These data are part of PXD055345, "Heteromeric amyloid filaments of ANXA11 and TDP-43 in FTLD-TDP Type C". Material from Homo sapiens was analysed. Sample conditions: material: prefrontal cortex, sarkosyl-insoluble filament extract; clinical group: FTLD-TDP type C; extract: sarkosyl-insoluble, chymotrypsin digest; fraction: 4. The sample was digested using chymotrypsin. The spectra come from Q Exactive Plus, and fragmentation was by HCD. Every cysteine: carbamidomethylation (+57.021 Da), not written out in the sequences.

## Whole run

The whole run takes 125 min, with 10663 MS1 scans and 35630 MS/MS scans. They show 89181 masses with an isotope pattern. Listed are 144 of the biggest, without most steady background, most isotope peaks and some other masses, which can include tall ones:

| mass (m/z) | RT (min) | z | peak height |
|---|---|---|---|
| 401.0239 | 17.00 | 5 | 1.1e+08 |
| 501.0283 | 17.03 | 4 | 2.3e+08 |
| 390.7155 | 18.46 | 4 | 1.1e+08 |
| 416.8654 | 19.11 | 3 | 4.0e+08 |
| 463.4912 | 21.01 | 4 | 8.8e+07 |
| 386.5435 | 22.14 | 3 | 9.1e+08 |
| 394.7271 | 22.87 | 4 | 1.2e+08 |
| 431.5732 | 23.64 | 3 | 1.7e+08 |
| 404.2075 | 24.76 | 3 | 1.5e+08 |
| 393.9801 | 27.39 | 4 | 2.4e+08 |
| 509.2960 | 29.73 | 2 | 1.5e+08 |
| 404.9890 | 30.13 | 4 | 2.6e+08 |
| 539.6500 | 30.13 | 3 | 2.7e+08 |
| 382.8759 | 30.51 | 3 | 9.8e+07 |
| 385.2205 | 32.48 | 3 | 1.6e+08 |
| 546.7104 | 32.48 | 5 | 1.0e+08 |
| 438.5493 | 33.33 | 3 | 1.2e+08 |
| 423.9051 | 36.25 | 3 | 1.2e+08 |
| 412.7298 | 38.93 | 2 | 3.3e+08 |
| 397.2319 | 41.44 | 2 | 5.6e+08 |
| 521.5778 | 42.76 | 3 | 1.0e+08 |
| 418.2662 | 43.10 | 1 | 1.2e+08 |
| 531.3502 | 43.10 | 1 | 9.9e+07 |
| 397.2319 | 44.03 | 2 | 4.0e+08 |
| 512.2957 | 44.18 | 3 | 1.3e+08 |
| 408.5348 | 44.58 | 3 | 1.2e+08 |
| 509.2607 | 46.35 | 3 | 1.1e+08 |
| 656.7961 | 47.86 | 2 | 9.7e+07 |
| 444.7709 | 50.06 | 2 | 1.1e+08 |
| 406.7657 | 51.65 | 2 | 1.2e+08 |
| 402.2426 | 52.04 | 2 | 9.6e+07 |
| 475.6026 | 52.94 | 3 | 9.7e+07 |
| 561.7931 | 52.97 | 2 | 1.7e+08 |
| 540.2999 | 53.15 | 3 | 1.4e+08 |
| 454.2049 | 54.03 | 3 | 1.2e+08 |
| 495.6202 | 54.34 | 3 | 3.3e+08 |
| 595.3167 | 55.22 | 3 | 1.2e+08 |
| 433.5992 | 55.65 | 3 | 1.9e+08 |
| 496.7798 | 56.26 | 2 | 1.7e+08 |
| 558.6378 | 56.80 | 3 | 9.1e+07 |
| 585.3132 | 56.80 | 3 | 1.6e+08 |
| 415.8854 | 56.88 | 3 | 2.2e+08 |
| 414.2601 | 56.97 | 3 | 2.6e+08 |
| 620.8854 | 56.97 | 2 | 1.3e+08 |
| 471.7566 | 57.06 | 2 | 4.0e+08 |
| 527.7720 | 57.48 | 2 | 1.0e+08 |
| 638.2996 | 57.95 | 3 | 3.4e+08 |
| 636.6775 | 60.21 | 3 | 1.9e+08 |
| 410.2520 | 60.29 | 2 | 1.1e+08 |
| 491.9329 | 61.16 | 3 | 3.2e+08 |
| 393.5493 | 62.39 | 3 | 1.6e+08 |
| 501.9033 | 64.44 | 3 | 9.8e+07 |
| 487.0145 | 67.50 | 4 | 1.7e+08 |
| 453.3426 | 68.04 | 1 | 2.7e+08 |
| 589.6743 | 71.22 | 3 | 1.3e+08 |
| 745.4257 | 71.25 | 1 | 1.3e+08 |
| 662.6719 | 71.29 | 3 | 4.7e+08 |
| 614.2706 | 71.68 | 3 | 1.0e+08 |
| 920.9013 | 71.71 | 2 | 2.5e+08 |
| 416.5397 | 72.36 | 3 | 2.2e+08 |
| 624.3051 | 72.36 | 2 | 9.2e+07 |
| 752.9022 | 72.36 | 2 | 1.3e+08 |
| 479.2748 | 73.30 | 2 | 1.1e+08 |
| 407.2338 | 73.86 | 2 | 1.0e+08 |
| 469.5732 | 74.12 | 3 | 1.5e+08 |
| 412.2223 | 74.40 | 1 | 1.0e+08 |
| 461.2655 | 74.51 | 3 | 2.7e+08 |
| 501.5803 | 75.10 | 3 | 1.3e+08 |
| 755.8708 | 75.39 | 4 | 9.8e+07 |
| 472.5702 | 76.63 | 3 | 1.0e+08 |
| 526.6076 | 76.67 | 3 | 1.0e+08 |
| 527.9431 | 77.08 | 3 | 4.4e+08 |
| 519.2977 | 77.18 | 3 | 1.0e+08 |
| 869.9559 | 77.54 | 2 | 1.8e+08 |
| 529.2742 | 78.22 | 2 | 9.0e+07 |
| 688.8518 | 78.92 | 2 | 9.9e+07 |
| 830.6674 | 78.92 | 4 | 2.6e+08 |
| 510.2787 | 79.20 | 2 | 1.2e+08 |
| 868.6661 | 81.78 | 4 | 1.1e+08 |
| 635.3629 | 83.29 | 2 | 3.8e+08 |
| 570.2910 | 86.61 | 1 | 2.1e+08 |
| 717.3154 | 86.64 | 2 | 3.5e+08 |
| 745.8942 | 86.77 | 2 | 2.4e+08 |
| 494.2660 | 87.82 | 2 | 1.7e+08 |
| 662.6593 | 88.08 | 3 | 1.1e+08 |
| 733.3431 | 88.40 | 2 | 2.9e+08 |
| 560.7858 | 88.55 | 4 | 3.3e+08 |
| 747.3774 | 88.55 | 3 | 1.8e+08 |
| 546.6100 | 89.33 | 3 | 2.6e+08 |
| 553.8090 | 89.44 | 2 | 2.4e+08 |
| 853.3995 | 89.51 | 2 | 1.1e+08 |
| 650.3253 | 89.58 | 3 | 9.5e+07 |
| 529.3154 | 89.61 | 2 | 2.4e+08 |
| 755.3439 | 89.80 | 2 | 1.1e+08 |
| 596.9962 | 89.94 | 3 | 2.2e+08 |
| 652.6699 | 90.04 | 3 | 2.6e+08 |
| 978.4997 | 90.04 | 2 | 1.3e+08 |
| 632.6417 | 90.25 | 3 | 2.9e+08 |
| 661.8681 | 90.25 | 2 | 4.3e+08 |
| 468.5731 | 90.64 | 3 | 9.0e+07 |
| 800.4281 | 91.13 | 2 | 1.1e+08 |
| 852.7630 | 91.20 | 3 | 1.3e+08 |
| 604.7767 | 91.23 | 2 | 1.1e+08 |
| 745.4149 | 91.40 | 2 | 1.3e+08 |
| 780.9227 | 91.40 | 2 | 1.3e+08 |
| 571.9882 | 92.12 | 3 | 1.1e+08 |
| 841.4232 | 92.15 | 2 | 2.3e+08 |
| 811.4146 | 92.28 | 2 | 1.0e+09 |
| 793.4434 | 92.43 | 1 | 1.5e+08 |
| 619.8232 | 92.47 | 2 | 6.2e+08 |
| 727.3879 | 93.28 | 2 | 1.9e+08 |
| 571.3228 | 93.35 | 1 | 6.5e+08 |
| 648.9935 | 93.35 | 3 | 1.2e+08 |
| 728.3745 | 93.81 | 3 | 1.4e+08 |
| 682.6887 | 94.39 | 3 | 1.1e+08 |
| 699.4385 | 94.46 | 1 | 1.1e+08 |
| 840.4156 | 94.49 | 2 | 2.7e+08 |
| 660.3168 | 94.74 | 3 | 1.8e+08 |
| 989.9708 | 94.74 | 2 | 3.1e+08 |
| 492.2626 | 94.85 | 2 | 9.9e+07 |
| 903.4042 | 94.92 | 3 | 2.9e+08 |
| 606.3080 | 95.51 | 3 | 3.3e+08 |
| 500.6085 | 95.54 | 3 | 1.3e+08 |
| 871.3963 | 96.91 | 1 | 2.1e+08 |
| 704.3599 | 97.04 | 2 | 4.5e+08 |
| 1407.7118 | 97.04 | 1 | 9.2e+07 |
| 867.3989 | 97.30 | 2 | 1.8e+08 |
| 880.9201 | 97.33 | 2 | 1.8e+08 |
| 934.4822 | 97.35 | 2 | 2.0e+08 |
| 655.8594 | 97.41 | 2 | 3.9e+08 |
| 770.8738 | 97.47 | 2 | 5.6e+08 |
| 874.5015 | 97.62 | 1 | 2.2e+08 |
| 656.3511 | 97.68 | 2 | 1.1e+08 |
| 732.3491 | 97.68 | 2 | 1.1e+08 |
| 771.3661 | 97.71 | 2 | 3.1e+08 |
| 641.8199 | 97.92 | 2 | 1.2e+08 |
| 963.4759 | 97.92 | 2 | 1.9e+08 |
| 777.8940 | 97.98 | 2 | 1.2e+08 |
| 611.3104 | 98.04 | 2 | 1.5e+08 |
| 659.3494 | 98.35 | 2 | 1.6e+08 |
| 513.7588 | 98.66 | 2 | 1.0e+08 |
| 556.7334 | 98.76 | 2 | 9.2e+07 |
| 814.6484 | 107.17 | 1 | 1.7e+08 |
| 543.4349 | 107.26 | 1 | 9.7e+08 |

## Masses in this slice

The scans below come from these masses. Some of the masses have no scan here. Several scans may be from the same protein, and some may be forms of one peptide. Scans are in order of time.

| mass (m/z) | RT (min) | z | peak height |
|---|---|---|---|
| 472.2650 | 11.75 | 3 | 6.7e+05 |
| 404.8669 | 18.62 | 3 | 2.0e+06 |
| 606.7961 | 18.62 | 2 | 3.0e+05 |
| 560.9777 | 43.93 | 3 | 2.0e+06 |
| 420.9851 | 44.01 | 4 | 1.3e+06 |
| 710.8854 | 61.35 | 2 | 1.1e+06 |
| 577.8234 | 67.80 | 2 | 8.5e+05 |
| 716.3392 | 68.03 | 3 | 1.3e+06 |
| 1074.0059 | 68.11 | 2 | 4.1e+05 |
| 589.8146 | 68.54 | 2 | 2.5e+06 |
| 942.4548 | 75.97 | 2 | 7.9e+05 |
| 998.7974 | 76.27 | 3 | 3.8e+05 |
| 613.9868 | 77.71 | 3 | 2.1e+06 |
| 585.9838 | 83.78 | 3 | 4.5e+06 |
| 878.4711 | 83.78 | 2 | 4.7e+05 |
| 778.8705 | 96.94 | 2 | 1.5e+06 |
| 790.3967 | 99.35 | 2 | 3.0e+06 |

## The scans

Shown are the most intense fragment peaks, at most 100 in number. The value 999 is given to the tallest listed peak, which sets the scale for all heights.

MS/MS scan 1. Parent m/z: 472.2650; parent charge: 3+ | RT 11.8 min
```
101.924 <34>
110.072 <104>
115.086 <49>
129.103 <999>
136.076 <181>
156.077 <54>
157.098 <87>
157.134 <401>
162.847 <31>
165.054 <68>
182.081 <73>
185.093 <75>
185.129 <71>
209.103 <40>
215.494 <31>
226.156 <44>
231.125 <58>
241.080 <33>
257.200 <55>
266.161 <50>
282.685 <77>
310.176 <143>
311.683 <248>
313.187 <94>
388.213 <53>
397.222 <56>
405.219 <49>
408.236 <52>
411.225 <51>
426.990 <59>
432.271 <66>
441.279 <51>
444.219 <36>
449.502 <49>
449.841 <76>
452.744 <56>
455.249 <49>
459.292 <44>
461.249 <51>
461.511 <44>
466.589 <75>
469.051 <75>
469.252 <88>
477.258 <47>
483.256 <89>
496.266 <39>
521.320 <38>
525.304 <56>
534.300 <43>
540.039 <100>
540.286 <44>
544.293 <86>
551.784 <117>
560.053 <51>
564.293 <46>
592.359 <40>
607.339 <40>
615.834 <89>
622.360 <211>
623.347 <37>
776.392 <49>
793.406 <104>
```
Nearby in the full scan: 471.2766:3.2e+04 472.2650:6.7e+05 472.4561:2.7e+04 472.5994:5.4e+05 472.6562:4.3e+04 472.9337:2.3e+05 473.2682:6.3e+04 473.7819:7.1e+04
Candidate sequences:
* AIKHAASNPSKKY	99%
Annotated peaks:
- Imm-H, 110.07
- Imm-Y, 136.08
- a2, 157.13
- y1, 182.08
- b2, 185.13
- y2, 310.18
- y5(2+), 311.68
- internal PSK, 313.19
- b8-H2O(2+), 388.21
- b8(2+), 397.22
- internal KHAA, 408.24
- b4-H2O, 432.27
- internal PSKK, 441.28
- p-NH3(3+), 466.59
- y9(2+), 483.26
- b5, 521.32
- y4, 525.30
- y10(2+), 551.78
- b6, 592.36
- y11(2+), 615.83
- y5, 622.36

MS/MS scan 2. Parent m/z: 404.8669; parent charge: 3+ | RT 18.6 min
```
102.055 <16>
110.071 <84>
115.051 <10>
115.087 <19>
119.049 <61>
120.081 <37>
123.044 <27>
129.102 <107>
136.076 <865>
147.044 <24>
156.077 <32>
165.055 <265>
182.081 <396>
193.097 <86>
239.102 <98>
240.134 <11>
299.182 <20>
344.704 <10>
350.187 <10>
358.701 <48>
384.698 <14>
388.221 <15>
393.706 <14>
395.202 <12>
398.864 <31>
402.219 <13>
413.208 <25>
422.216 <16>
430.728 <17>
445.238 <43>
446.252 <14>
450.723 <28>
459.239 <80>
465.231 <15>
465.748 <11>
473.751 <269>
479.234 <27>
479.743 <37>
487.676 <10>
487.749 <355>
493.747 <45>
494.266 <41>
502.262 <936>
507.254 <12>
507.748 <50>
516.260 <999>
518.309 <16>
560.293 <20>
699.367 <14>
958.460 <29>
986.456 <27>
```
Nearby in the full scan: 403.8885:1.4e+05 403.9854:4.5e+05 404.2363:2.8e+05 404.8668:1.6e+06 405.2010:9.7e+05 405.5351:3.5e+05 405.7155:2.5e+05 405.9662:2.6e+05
Candidate sequences:
* R[+28.0313]GGFNRSGGGGY	85%
* another sequence or form	15%
Annotated peaks:
- internal GG, 115.05
- Imm-F, 120.08
- Imm-Y, 136.08
- y1, 182.08
- y2, 239.10
- b3, 299.18
- b6-NH3(2+), 350.19
- b6(2+), 358.70
- b7-NH3(2+), 393.71
- p-H2O(3+), 398.86
- b7(2+), 402.22
- b8-NH3(2+), 422.22
- b8(2+), 430.73
- b4, 446.25
- b9-NH3(2+), 450.72
- b9(2+), 459.24
- b10-NH3(2+), 479.23
- b10(2+), 487.75
- b11-H2O(2+), 507.25
- b11-NH3(2+), 507.75
- b11(2+), 516.26
- b5, 560.29
- b6-NH3, 699.37

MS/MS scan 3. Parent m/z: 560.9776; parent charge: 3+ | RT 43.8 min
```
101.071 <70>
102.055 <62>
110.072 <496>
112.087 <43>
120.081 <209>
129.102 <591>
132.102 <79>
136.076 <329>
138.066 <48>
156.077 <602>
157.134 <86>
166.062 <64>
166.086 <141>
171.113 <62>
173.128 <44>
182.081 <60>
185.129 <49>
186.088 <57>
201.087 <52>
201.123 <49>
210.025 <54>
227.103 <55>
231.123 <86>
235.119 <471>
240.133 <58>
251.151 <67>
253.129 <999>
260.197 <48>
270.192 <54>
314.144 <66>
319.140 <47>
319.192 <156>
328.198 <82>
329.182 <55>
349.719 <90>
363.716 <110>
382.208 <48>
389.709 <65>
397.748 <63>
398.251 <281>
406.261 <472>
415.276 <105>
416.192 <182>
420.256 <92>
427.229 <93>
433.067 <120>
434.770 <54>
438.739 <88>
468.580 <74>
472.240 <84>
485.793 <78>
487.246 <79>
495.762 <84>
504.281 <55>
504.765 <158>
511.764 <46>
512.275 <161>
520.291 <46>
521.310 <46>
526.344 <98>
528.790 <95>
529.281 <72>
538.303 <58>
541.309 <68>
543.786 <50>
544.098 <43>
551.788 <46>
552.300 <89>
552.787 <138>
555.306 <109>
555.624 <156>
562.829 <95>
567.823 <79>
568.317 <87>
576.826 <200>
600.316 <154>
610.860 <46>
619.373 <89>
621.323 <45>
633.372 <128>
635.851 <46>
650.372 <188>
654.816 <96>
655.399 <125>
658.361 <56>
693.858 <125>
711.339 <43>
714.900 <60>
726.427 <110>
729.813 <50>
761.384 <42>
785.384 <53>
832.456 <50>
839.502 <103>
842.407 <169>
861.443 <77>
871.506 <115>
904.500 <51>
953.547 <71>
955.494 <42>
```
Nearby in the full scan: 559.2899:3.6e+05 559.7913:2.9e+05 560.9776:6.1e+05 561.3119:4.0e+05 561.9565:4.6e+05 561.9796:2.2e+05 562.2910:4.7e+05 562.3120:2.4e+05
Candidate sequences:
* RIQKEALGGQALYPH	99%
Annotated peaks:
- Imm-Q, 101.07
- Imm-E, 102.06
- Imm-H, 110.07
- Imm-R-NH3, 112.09
- Imm-Y, 136.08
- y1-H2O, 138.07
- y1, 156.08
- internal AL-CO, 157.13
- internal LG, 171.11
- internal AL, 185.13
- internal GQ, 186.09
- internal EA, 201.09
- y2-H2O, 235.12
- y2, 253.13
- b2, 270.19
- internal GGQA, 314.14
- b5-H2O(2+), 319.19
- b5(2+), 328.20
- internal KEA, 329.18
- b6(2+), 363.72
- b3, 398.25
- y3, 416.19
- b7(2+), 420.26
- b4, 526.34
- y4, 529.28
- b10(2+), 541.31
- p-NH3(3+), 555.31
- b11-H2O(2+), 567.82
- b11-NH3(2+), 568.32
- b11(2+), 576.83
- y5, 600.32
- b12(2+), 633.37
- b5, 655.40
- y6-NH3, 711.34
- b13(2+), 714.90
- b6, 726.43
- y7, 785.38
- b7, 839.50
- y8, 842.41
- b9, 953.55
- y9, 955.49

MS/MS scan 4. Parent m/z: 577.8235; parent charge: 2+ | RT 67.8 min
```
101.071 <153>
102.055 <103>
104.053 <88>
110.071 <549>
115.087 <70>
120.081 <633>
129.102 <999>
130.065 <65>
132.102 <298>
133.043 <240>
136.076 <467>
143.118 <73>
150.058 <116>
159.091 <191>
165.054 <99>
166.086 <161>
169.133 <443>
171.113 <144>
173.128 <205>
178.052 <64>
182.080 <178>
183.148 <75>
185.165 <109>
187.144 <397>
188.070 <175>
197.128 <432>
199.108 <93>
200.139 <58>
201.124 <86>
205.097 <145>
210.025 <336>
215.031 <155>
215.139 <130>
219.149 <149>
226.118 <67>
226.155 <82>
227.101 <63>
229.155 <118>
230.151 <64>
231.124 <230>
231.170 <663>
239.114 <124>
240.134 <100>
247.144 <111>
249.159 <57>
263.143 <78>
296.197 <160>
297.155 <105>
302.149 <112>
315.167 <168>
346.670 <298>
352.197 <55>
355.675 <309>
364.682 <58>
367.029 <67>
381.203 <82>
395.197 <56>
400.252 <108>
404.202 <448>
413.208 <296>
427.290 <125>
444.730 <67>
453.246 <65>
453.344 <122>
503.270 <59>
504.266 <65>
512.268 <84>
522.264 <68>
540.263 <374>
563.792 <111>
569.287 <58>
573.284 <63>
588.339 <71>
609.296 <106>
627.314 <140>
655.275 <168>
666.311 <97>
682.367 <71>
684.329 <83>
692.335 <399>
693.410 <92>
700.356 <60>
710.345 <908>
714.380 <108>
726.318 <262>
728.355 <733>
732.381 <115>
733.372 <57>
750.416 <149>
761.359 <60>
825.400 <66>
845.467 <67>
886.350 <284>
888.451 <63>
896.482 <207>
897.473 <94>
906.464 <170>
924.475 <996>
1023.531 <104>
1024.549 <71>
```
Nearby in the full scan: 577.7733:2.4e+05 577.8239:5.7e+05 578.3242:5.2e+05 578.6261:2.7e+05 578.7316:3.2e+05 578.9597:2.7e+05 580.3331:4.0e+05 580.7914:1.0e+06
Candidate sequences:
* HTLTSSTPVVL	99%
Annotated peaks:
- Imm-H, 110.07
- y1, 132.10
- y2, 231.17
- b2, 239.11
- internal PVV, 296.20
- b3, 352.20
- b7-H2O(2+), 355.68
- b7(2+), 364.68
- b8-H2O(2+), 404.20
- b8(2+), 413.21
- y4, 427.29
- b4, 453.25
- b10-H2O(2+), 503.27
- b5-H2O, 522.26
- b6-H2O, 609.30
- b6, 627.31
- a7, 700.36
- b7-H2O, 710.35
- b7, 728.36
- b8, 825.40
- a9, 896.48
- b9-H2O, 906.46
- b9, 924.48

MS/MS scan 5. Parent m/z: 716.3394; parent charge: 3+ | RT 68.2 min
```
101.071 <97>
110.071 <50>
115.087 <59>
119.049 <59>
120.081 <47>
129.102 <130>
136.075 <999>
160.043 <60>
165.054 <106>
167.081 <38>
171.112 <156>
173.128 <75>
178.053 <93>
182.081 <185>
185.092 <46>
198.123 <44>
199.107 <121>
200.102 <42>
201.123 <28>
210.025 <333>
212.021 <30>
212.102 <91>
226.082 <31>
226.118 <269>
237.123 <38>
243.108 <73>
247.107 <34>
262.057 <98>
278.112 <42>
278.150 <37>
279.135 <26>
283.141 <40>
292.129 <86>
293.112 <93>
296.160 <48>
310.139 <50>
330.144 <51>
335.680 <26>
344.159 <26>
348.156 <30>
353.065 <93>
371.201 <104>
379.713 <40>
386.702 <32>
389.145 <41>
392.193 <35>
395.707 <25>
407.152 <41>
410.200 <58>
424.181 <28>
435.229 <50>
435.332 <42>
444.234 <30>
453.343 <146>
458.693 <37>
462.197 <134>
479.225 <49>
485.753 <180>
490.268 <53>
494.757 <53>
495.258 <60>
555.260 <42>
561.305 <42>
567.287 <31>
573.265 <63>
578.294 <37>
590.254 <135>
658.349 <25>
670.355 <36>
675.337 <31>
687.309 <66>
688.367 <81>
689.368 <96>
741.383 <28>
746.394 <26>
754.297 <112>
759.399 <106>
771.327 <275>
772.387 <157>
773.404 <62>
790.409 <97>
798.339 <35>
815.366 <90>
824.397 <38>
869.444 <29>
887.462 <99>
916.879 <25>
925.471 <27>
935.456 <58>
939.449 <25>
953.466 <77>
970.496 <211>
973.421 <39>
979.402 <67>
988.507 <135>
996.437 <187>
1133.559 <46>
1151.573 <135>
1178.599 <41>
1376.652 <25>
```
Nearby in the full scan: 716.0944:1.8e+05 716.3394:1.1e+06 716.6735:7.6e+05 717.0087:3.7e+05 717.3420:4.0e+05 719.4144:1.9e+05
Candidate sequences:
* TPPPPPTAQTYPQPSYNQY	99%
Annotated peaks:
- Imm-Q, 101.07
- Imm-Y, 136.08
- internal PS-H2O, 167.08
- a2, 171.11
- y1, 182.08
- internal PS, 185.09
- internal PQ-CO, 198.12
- b2, 199.11
- internal AQ, 200.10
- internal PQ, 226.12
- internal NQ, 243.11
- internal YN, 278.11
- b3-H2O, 278.15
- y2-H2O, 292.13
- y2-NH3, 293.11
- b3, 296.16
- y2, 310.14
- internal PSY-H2O, 330.14
- internal PSY, 348.16
- y3-NH3, 407.15
- internal PQPS, 410.20
- y3, 424.18
- internal PSYN, 462.20
- b5, 490.27
- internal PPTAQ, 495.26
- internal PPPPTA, 561.31
- internal PQPSY, 573.27
- internal PSYNQ, 590.25
- b7-H2O, 670.36
- internal PQPSYN, 687.31
- b7, 688.37
- b8-H2O, 741.38
- y6-NH3, 754.30
- b8, 759.40
- y6, 771.33
- b9-H2O, 869.44
- b9, 887.46
- b10-H2O, 970.50
- b10, 988.51
- y8, 996.44
- b11-H2O, 1133.56
- b11, 1151.57

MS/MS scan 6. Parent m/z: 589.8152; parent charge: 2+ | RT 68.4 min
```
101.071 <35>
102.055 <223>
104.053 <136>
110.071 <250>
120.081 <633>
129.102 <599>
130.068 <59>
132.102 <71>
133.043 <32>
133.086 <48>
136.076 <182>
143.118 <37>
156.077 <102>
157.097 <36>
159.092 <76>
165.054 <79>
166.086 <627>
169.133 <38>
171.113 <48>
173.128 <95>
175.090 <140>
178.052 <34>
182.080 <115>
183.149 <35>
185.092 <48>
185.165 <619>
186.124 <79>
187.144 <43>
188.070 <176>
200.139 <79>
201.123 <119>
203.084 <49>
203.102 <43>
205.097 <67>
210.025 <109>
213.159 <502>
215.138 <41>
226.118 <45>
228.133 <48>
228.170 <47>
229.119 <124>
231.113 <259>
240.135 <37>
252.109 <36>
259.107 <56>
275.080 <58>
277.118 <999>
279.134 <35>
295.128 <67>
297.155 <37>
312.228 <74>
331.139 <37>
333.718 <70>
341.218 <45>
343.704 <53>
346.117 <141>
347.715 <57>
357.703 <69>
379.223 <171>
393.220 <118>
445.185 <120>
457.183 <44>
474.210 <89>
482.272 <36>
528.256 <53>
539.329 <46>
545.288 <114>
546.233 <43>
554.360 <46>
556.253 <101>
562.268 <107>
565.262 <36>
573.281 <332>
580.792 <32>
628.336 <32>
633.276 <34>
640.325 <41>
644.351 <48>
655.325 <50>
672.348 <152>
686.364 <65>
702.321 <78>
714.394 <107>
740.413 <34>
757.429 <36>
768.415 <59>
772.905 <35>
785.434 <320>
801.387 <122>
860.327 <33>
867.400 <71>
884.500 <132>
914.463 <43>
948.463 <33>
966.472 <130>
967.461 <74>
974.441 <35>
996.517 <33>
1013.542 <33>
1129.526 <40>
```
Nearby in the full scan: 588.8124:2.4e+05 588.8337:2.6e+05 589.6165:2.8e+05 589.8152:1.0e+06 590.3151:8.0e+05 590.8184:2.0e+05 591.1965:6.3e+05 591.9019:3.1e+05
Candidate sequences:
* VLVKNCAVEF	99%
Annotated peaks:
- Imm-E, 102.06
- Imm-F, 120.08
- Imm-C(cam), 133.04
- internal AV-CO, 143.12
- y1, 166.09
- internal AV, 171.11
- a2, 185.17
- internal VE-CO, 201.12
- b2, 213.16
- internal VK, 228.17
- internal VE, 229.12
- internal NC, 275.08
- y2-H2O, 277.12
- y2, 295.13
- b3, 312.23
- internal NCA, 346.12
- b6(2+), 357.70
- b7(2+), 393.22
- internal NCAV, 445.19
- internal KNCA, 474.21
- b5, 554.36
- b6, 714.39
- b7, 785.43
- y7, 867.40
- b8, 884.50
- y8-H2O, 948.46
- y8, 966.47
- b9-NH3, 996.52
- b9, 1013.54

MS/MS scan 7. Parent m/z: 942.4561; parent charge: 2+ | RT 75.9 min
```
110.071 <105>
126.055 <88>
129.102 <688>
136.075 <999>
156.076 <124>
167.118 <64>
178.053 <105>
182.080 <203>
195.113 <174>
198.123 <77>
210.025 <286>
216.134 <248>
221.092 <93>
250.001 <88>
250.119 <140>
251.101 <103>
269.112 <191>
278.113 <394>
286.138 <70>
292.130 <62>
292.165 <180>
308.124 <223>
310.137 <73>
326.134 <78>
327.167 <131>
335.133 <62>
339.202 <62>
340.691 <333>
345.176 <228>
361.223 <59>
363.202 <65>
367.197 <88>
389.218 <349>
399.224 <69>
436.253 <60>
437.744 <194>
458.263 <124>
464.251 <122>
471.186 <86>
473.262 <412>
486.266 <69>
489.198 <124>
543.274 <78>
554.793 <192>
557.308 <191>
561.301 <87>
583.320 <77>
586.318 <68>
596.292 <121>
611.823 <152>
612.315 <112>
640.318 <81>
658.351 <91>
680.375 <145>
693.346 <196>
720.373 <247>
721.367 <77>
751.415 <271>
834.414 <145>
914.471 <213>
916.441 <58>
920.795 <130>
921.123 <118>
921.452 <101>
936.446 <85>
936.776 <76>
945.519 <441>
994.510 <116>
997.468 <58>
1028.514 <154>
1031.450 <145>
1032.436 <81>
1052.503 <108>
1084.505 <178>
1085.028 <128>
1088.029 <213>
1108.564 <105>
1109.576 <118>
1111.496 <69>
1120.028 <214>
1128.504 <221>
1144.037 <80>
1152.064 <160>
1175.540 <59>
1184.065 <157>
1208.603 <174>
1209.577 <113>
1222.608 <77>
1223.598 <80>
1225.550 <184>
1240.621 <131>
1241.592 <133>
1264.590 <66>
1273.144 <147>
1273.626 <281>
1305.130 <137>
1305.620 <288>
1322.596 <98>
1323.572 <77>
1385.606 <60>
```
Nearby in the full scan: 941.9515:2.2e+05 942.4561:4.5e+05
Candidate sequences:
* TAPPPPPPPPPAYNYGSY with an M+1 precursor	99%
Annotated peaks:
- Imm-Y, 136.08
- y1, 182.08
- y2-H2O, 251.10
- y2, 269.11
- y3-H2O, 308.12
- y3, 326.13
- a4, 339.20
- b4, 367.20
- a5, 436.25
- b5, 464.25
- y4-H2O, 471.19
- y4, 489.20
- b6, 561.30
- b7, 658.35
- y9, 1031.45
- y10, 1128.50
- y11, 1225.55
- y12, 1322.60

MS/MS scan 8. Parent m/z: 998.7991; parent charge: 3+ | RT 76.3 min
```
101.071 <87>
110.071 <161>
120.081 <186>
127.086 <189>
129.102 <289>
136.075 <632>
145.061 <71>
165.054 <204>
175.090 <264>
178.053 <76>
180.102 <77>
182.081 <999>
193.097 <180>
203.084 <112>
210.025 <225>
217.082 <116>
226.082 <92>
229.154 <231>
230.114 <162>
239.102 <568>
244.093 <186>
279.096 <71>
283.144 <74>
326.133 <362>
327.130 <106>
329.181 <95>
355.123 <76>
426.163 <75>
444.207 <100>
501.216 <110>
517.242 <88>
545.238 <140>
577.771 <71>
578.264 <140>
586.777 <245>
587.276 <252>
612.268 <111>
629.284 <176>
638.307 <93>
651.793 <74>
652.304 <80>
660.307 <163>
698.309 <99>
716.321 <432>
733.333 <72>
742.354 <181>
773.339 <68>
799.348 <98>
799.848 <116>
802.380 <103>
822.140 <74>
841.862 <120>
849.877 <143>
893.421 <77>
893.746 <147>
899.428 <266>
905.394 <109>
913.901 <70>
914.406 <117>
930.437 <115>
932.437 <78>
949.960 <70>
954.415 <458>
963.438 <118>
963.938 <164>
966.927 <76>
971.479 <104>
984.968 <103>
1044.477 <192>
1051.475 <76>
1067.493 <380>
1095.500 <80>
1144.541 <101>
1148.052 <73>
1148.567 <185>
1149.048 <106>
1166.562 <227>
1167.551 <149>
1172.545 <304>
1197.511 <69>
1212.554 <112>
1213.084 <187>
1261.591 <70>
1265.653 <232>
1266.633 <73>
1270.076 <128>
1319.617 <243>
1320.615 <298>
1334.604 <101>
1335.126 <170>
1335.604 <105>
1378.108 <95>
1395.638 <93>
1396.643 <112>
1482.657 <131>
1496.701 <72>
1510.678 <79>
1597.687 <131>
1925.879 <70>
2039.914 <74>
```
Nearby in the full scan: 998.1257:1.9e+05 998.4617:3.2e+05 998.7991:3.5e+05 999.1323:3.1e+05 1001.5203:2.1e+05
Candidate sequences:
* AMDNITRQNQFYDTQVIKQENESGY with an M+2 precursor	98%
Annotated peaks:
- Imm-Q, 101.07
- Imm-F, 120.08
- Imm-Y, 136.08
- internal SG, 145.06
- a2, 175.09
- y1, 182.08
- b2, 203.08
- internal DT, 217.08
- internal EN-H2O, 226.08
- internal TQ, 230.11
- y2, 239.10
- internal EN, 244.09
- internal YD, 279.10
- y3, 326.13
- internal NIT, 329.18
- internal FYD, 426.16
- internal DNIT, 444.21
- a5, 517.24
- b5, 545.24
- b10-H2O(2+), 577.77
- b10-NH3(2+), 578.26
- b10(2+), 586.78
- b10(2+) 13C, 587.28
- b11-NH3(2+), 651.79
- b11(2+), 660.31
- b12-NH3(2+), 733.33
- b13(2+), 799.35
- b13(2+) 13C, 799.85
- b7, 802.38
- b14(2+), 849.88
- b15-NH3(2+), 905.39
- b15(2+), 913.90
- b15(2+) 13C, 914.41
- b8, 930.44
- y8, 954.42
- b16(2+), 963.44
- b16(2+) 13C, 963.94
- b9, 1044.48
- y9, 1067.49
- a10, 1144.54
- b19(2+), 1148.05
- y10-H2O, 1148.57
- y10, 1166.56
- b10, 1172.55
- b20(2+), 1212.55
- b11, 1319.62
- b11 13C, 1320.62
- y23(2+), 1395.64
- b12, 1482.66
- y13, 1510.68
- b13, 1597.69
- b16, 1925.88

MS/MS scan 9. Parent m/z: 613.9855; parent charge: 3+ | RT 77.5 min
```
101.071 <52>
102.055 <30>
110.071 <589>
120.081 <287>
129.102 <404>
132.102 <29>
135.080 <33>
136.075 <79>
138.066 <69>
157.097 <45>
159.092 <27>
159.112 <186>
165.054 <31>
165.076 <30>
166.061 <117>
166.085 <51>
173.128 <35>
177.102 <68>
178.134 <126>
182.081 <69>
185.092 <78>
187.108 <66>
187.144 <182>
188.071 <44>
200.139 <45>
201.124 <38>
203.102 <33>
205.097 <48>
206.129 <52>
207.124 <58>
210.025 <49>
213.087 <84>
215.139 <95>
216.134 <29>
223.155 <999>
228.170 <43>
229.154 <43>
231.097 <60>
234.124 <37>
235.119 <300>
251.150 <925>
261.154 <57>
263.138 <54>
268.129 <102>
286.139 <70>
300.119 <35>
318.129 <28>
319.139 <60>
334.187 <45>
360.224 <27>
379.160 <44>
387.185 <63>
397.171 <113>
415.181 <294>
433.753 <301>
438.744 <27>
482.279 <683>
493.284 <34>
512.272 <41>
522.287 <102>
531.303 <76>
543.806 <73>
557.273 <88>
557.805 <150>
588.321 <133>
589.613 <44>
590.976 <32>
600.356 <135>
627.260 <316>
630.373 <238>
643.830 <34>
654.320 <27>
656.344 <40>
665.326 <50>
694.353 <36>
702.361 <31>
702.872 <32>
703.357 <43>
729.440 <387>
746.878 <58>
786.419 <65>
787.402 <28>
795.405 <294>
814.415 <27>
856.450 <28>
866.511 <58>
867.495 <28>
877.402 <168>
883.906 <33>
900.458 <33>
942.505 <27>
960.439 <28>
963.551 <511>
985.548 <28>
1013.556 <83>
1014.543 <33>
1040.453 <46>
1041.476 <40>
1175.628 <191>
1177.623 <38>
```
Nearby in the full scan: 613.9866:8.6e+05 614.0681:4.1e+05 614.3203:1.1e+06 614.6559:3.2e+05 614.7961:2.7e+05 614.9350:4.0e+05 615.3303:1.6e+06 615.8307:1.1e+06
Candidate sequences:
* HLPSTEPDPHVVRIGW	99%
Annotated peaks:
- Imm-E, 102.06
- Imm-H, 110.07
- internal PS-CO, 157.10
- Imm-W, 159.09
- internal PS, 185.09
- internal TE-CO, 203.10
- y1, 205.10
- internal PH-CO, 207.12
- internal PD, 213.09
- a2, 223.16
- internal TE, 231.10
- internal PH, 235.12
- b2, 251.15
- internal PST-H2O, 268.13
- internal PST, 286.14
- internal STE-H2O, 300.12
- internal STE, 318.13
- internal PHV, 334.19
- internal PSTE, 415.18
- y7(2+), 433.75
- y8(2+), 482.28
- y4, 531.30
- y10(2+), 588.32
- internal PSTEPD, 627.26
- y5, 630.37
- y11-H2O(2+), 643.83
- b6, 665.33
- y12-H2O(2+), 694.35
- y12(2+), 703.36
- y6, 729.44
- y13(2+), 746.88
- y14(2+), 795.41
- b8, 877.40
- y8, 963.55
- y10, 1175.63

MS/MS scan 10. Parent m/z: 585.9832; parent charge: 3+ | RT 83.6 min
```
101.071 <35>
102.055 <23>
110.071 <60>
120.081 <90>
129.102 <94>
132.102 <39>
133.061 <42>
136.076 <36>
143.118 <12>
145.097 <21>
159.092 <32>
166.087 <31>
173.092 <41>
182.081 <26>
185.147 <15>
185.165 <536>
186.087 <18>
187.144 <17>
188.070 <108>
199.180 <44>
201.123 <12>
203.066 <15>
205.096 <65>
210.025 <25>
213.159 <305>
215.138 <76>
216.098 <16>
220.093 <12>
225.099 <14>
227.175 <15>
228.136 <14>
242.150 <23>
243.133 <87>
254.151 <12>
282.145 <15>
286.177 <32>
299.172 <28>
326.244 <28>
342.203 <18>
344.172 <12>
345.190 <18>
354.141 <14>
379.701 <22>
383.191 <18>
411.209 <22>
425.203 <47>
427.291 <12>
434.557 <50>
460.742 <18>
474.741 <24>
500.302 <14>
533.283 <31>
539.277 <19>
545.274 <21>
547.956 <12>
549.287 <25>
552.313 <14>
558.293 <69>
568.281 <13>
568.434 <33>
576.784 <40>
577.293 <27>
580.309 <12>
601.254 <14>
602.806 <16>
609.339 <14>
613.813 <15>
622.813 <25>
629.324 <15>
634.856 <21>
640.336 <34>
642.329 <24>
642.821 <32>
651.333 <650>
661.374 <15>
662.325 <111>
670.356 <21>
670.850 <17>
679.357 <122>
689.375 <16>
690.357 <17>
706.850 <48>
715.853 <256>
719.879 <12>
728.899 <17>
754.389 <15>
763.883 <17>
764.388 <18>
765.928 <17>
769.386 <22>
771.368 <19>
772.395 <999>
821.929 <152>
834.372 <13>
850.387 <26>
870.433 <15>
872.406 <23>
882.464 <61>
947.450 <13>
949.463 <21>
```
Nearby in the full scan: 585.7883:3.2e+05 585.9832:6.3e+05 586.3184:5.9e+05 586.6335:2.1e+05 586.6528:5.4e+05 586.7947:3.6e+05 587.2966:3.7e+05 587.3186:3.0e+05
Candidate sequences:
* IVIEPTRIGDETARW	99%
Annotated peaks:
- Imm-E, 102.06
- internal TA-CO, 145.10
- Imm-W, 159.09
- internal TA, 173.09
- a2, 185.17
- y1, 205.10
- b2, 213.16
- internal IE-CO, 215.14
- internal IE, 243.13
- b3, 326.24
- internal VIE, 342.20
- y2-NH3, 344.17
- y4, 533.28
- p-NH3(3+), 580.31
- y10(2+), 602.81
- internal PTRIGD, 640.34
- y11-H2O(2+), 642.33
- y11-NH3(2+), 642.82
- y11(2+), 651.33
- y5, 662.33
- b13-H2O(2+), 689.38
- y12-H2O(2+), 706.85
- y12(2+), 715.85
- y13-NH3(2+), 763.88
- y13-NH3(2+) 13C, 764.39
- y13(2+), 772.40
- y14(2+), 821.93
- y7, 834.37
- y8, 947.45

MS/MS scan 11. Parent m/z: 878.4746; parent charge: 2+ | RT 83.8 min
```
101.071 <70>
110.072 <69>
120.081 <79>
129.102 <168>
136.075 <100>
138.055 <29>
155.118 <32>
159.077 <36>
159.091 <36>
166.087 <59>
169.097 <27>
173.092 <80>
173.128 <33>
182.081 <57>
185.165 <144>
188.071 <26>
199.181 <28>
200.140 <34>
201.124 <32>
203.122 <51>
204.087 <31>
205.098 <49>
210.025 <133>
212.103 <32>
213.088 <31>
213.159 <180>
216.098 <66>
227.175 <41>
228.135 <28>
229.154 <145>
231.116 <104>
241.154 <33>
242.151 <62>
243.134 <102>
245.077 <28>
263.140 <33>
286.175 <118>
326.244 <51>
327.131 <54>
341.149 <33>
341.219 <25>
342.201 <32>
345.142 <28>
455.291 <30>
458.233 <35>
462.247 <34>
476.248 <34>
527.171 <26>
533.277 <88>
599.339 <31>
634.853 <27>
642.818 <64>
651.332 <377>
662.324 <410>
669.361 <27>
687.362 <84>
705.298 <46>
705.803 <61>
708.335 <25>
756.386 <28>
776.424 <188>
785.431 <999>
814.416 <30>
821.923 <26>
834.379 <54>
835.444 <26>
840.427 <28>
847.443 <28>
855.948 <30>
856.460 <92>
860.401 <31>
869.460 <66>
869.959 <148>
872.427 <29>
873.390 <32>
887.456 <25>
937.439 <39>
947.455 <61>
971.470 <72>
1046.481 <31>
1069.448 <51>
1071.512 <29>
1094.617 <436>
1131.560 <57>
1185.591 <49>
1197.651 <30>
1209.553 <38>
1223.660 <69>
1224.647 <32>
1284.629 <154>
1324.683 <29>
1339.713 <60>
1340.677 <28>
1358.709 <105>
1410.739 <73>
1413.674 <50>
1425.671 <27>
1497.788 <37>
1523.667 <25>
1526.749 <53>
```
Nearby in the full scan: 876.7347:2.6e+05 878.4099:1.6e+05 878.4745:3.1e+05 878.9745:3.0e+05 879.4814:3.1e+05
The same neutral mass as scan 10, in a different charge state and at about the same time. The peaks in common include scan 10's b3, y1, y4, y5, y7, y8, y11(2+) and y14(2+).
Candidate sequences:
* IVIEPTRIGDETARW	99%
Annotated peaks:
- Imm-W, 159.09
- a2, 185.17
- y1, 205.10
- b2, 213.16
- b3, 326.24
- internal VIE, 342.20
- b4, 455.29
- internal ETAR, 458.23
- y4, 533.28
- y11-NH3(2+), 642.82
- y11(2+), 651.33
- y5, 662.32
- b14(2+), 776.42
- y14(2+), 821.92
- y7, 834.38
- p-H2O(2+), 869.46
- p-NH3(2+), 869.96
- y8, 947.46
- b10, 1094.62
- b11, 1223.66
- y11-NH3, 1284.63
- y12-NH3, 1413.67
- y13-NH3, 1526.75

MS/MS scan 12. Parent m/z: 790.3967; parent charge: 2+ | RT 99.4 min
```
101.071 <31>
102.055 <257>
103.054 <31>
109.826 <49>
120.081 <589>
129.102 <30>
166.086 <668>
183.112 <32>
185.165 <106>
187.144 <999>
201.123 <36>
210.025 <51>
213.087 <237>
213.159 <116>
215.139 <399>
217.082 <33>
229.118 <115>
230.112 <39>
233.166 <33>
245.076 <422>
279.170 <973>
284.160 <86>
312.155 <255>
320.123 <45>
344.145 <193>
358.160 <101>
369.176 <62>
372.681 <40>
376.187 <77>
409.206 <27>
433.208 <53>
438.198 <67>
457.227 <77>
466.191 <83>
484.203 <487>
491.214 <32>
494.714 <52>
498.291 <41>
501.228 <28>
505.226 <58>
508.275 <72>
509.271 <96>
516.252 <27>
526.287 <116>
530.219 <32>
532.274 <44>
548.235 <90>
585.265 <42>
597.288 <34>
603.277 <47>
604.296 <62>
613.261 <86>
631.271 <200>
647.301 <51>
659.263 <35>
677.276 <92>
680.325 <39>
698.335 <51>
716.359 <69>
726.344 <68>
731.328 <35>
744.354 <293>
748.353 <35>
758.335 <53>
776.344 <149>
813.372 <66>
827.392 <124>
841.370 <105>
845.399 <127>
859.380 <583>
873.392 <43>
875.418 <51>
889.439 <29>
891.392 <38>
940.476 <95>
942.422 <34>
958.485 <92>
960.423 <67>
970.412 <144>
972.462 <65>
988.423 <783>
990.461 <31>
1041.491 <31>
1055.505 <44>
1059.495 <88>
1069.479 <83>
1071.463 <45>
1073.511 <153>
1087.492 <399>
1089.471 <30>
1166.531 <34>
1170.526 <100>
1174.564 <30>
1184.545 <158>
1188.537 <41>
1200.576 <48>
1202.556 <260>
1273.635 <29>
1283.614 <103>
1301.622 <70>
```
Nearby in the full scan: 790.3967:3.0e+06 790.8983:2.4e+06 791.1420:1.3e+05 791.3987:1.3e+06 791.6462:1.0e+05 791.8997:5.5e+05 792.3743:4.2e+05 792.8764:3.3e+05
Candidate sequences:
* TLPDVGDFLDEVLF	99%
Annotated peaks:
- Imm-E, 102.06
- Imm-F, 120.08
- y1, 166.09
- a2, 187.14
- b2, 215.14
- y2, 279.17
- internal PDV, 312.16
- internal GDF, 320.12
- internal DEV, 344.15
- internal LDE, 358.16
- internal PDVG, 369.18
- internal DFL, 376.19
- b4-H2O, 409.21
- internal GDFL, 433.21
- internal LDEV, 457.23
- internal PDVGD, 484.20
- internal DFLD, 491.21
- a5, 498.29
- internal FLDE, 505.23
- b5-H2O, 508.28
- b5, 526.29
- y5-H2O, 604.30
- internal PDVGDF, 631.27
- b7-H2O, 680.33
- b7, 698.34
- b8-H2O, 827.39
- b8, 845.40
- b9-H2O, 940.48
- b9, 958.49
- b10-H2O, 1055.51
- b10, 1073.51
- a11, 1174.56
- b11-H2O, 1184.55
- b11, 1202.56
- a12, 1273.64
- b12-H2O, 1283.61
- b12, 1301.62

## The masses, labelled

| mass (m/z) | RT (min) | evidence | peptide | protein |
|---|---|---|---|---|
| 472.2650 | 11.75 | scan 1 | AIKHAASNPSKKY | HNRNPUL1 |
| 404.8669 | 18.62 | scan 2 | R[+28.0313]GGFNRSGGGGY | HNRNPUL1 |
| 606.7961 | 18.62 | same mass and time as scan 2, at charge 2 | R[+28.0313]GGFNRSGGGGY | HNRNPUL1 |
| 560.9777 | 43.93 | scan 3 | RIQKEALGGQALYPH | HNRNPUL1 |
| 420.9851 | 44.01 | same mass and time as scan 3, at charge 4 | RIQKEALGGQALYPH | HNRNPUL1 |
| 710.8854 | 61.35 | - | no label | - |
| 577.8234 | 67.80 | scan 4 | HTLTSSTPVVL | TMEM11 |
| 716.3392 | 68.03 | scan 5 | TPPPPPTAQTYPQPSYNQY | HNRNPUL1 |
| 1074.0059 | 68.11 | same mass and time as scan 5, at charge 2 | TPPPPPTAQTYPQPSYNQY | HNRNPUL1 |
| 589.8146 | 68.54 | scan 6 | VLVKNCAVEF | HNRNPUL1 |
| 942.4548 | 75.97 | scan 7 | TAPPPPPPPPPAYNYGSY with an M+1 precursor | HNRNPUL1 |
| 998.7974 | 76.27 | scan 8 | AMDNITRQNQFYDTQVIKQENESGY with an M+2 precursor | HNRNPUL1 |
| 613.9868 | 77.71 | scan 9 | HLPSTEPDPHVVRIGW | HNRNPUL1 |
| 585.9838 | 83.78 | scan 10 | IVIEPTRIGDETARW | TMEM11 |
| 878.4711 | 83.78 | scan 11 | IVIEPTRIGDETARW | TMEM11 |
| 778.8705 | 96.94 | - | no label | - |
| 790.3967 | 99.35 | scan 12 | TLPDVGDFLDEVLF | HNRNPUL1 |

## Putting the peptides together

- Scans 1, 2, 3, 5, 6, 7, 8, 9 and 12: 9 peptides of Heterogeneous nuclear ribonucleoprotein U-like protein 1 (HNRNPUL1, Q9BUJ2). These scans cover residues 100-124, 271-286, 357-381, 438-450, 566-579, 656-667, 772-789 and 798-816 of its 856 residues.
- Scans 4, 10 and 11: 2 peptides of Transmembrane protein 11, mitochondrial (TMEM11, P17152). These scans cover residues 60-74 and 149-159 of its 192 residues.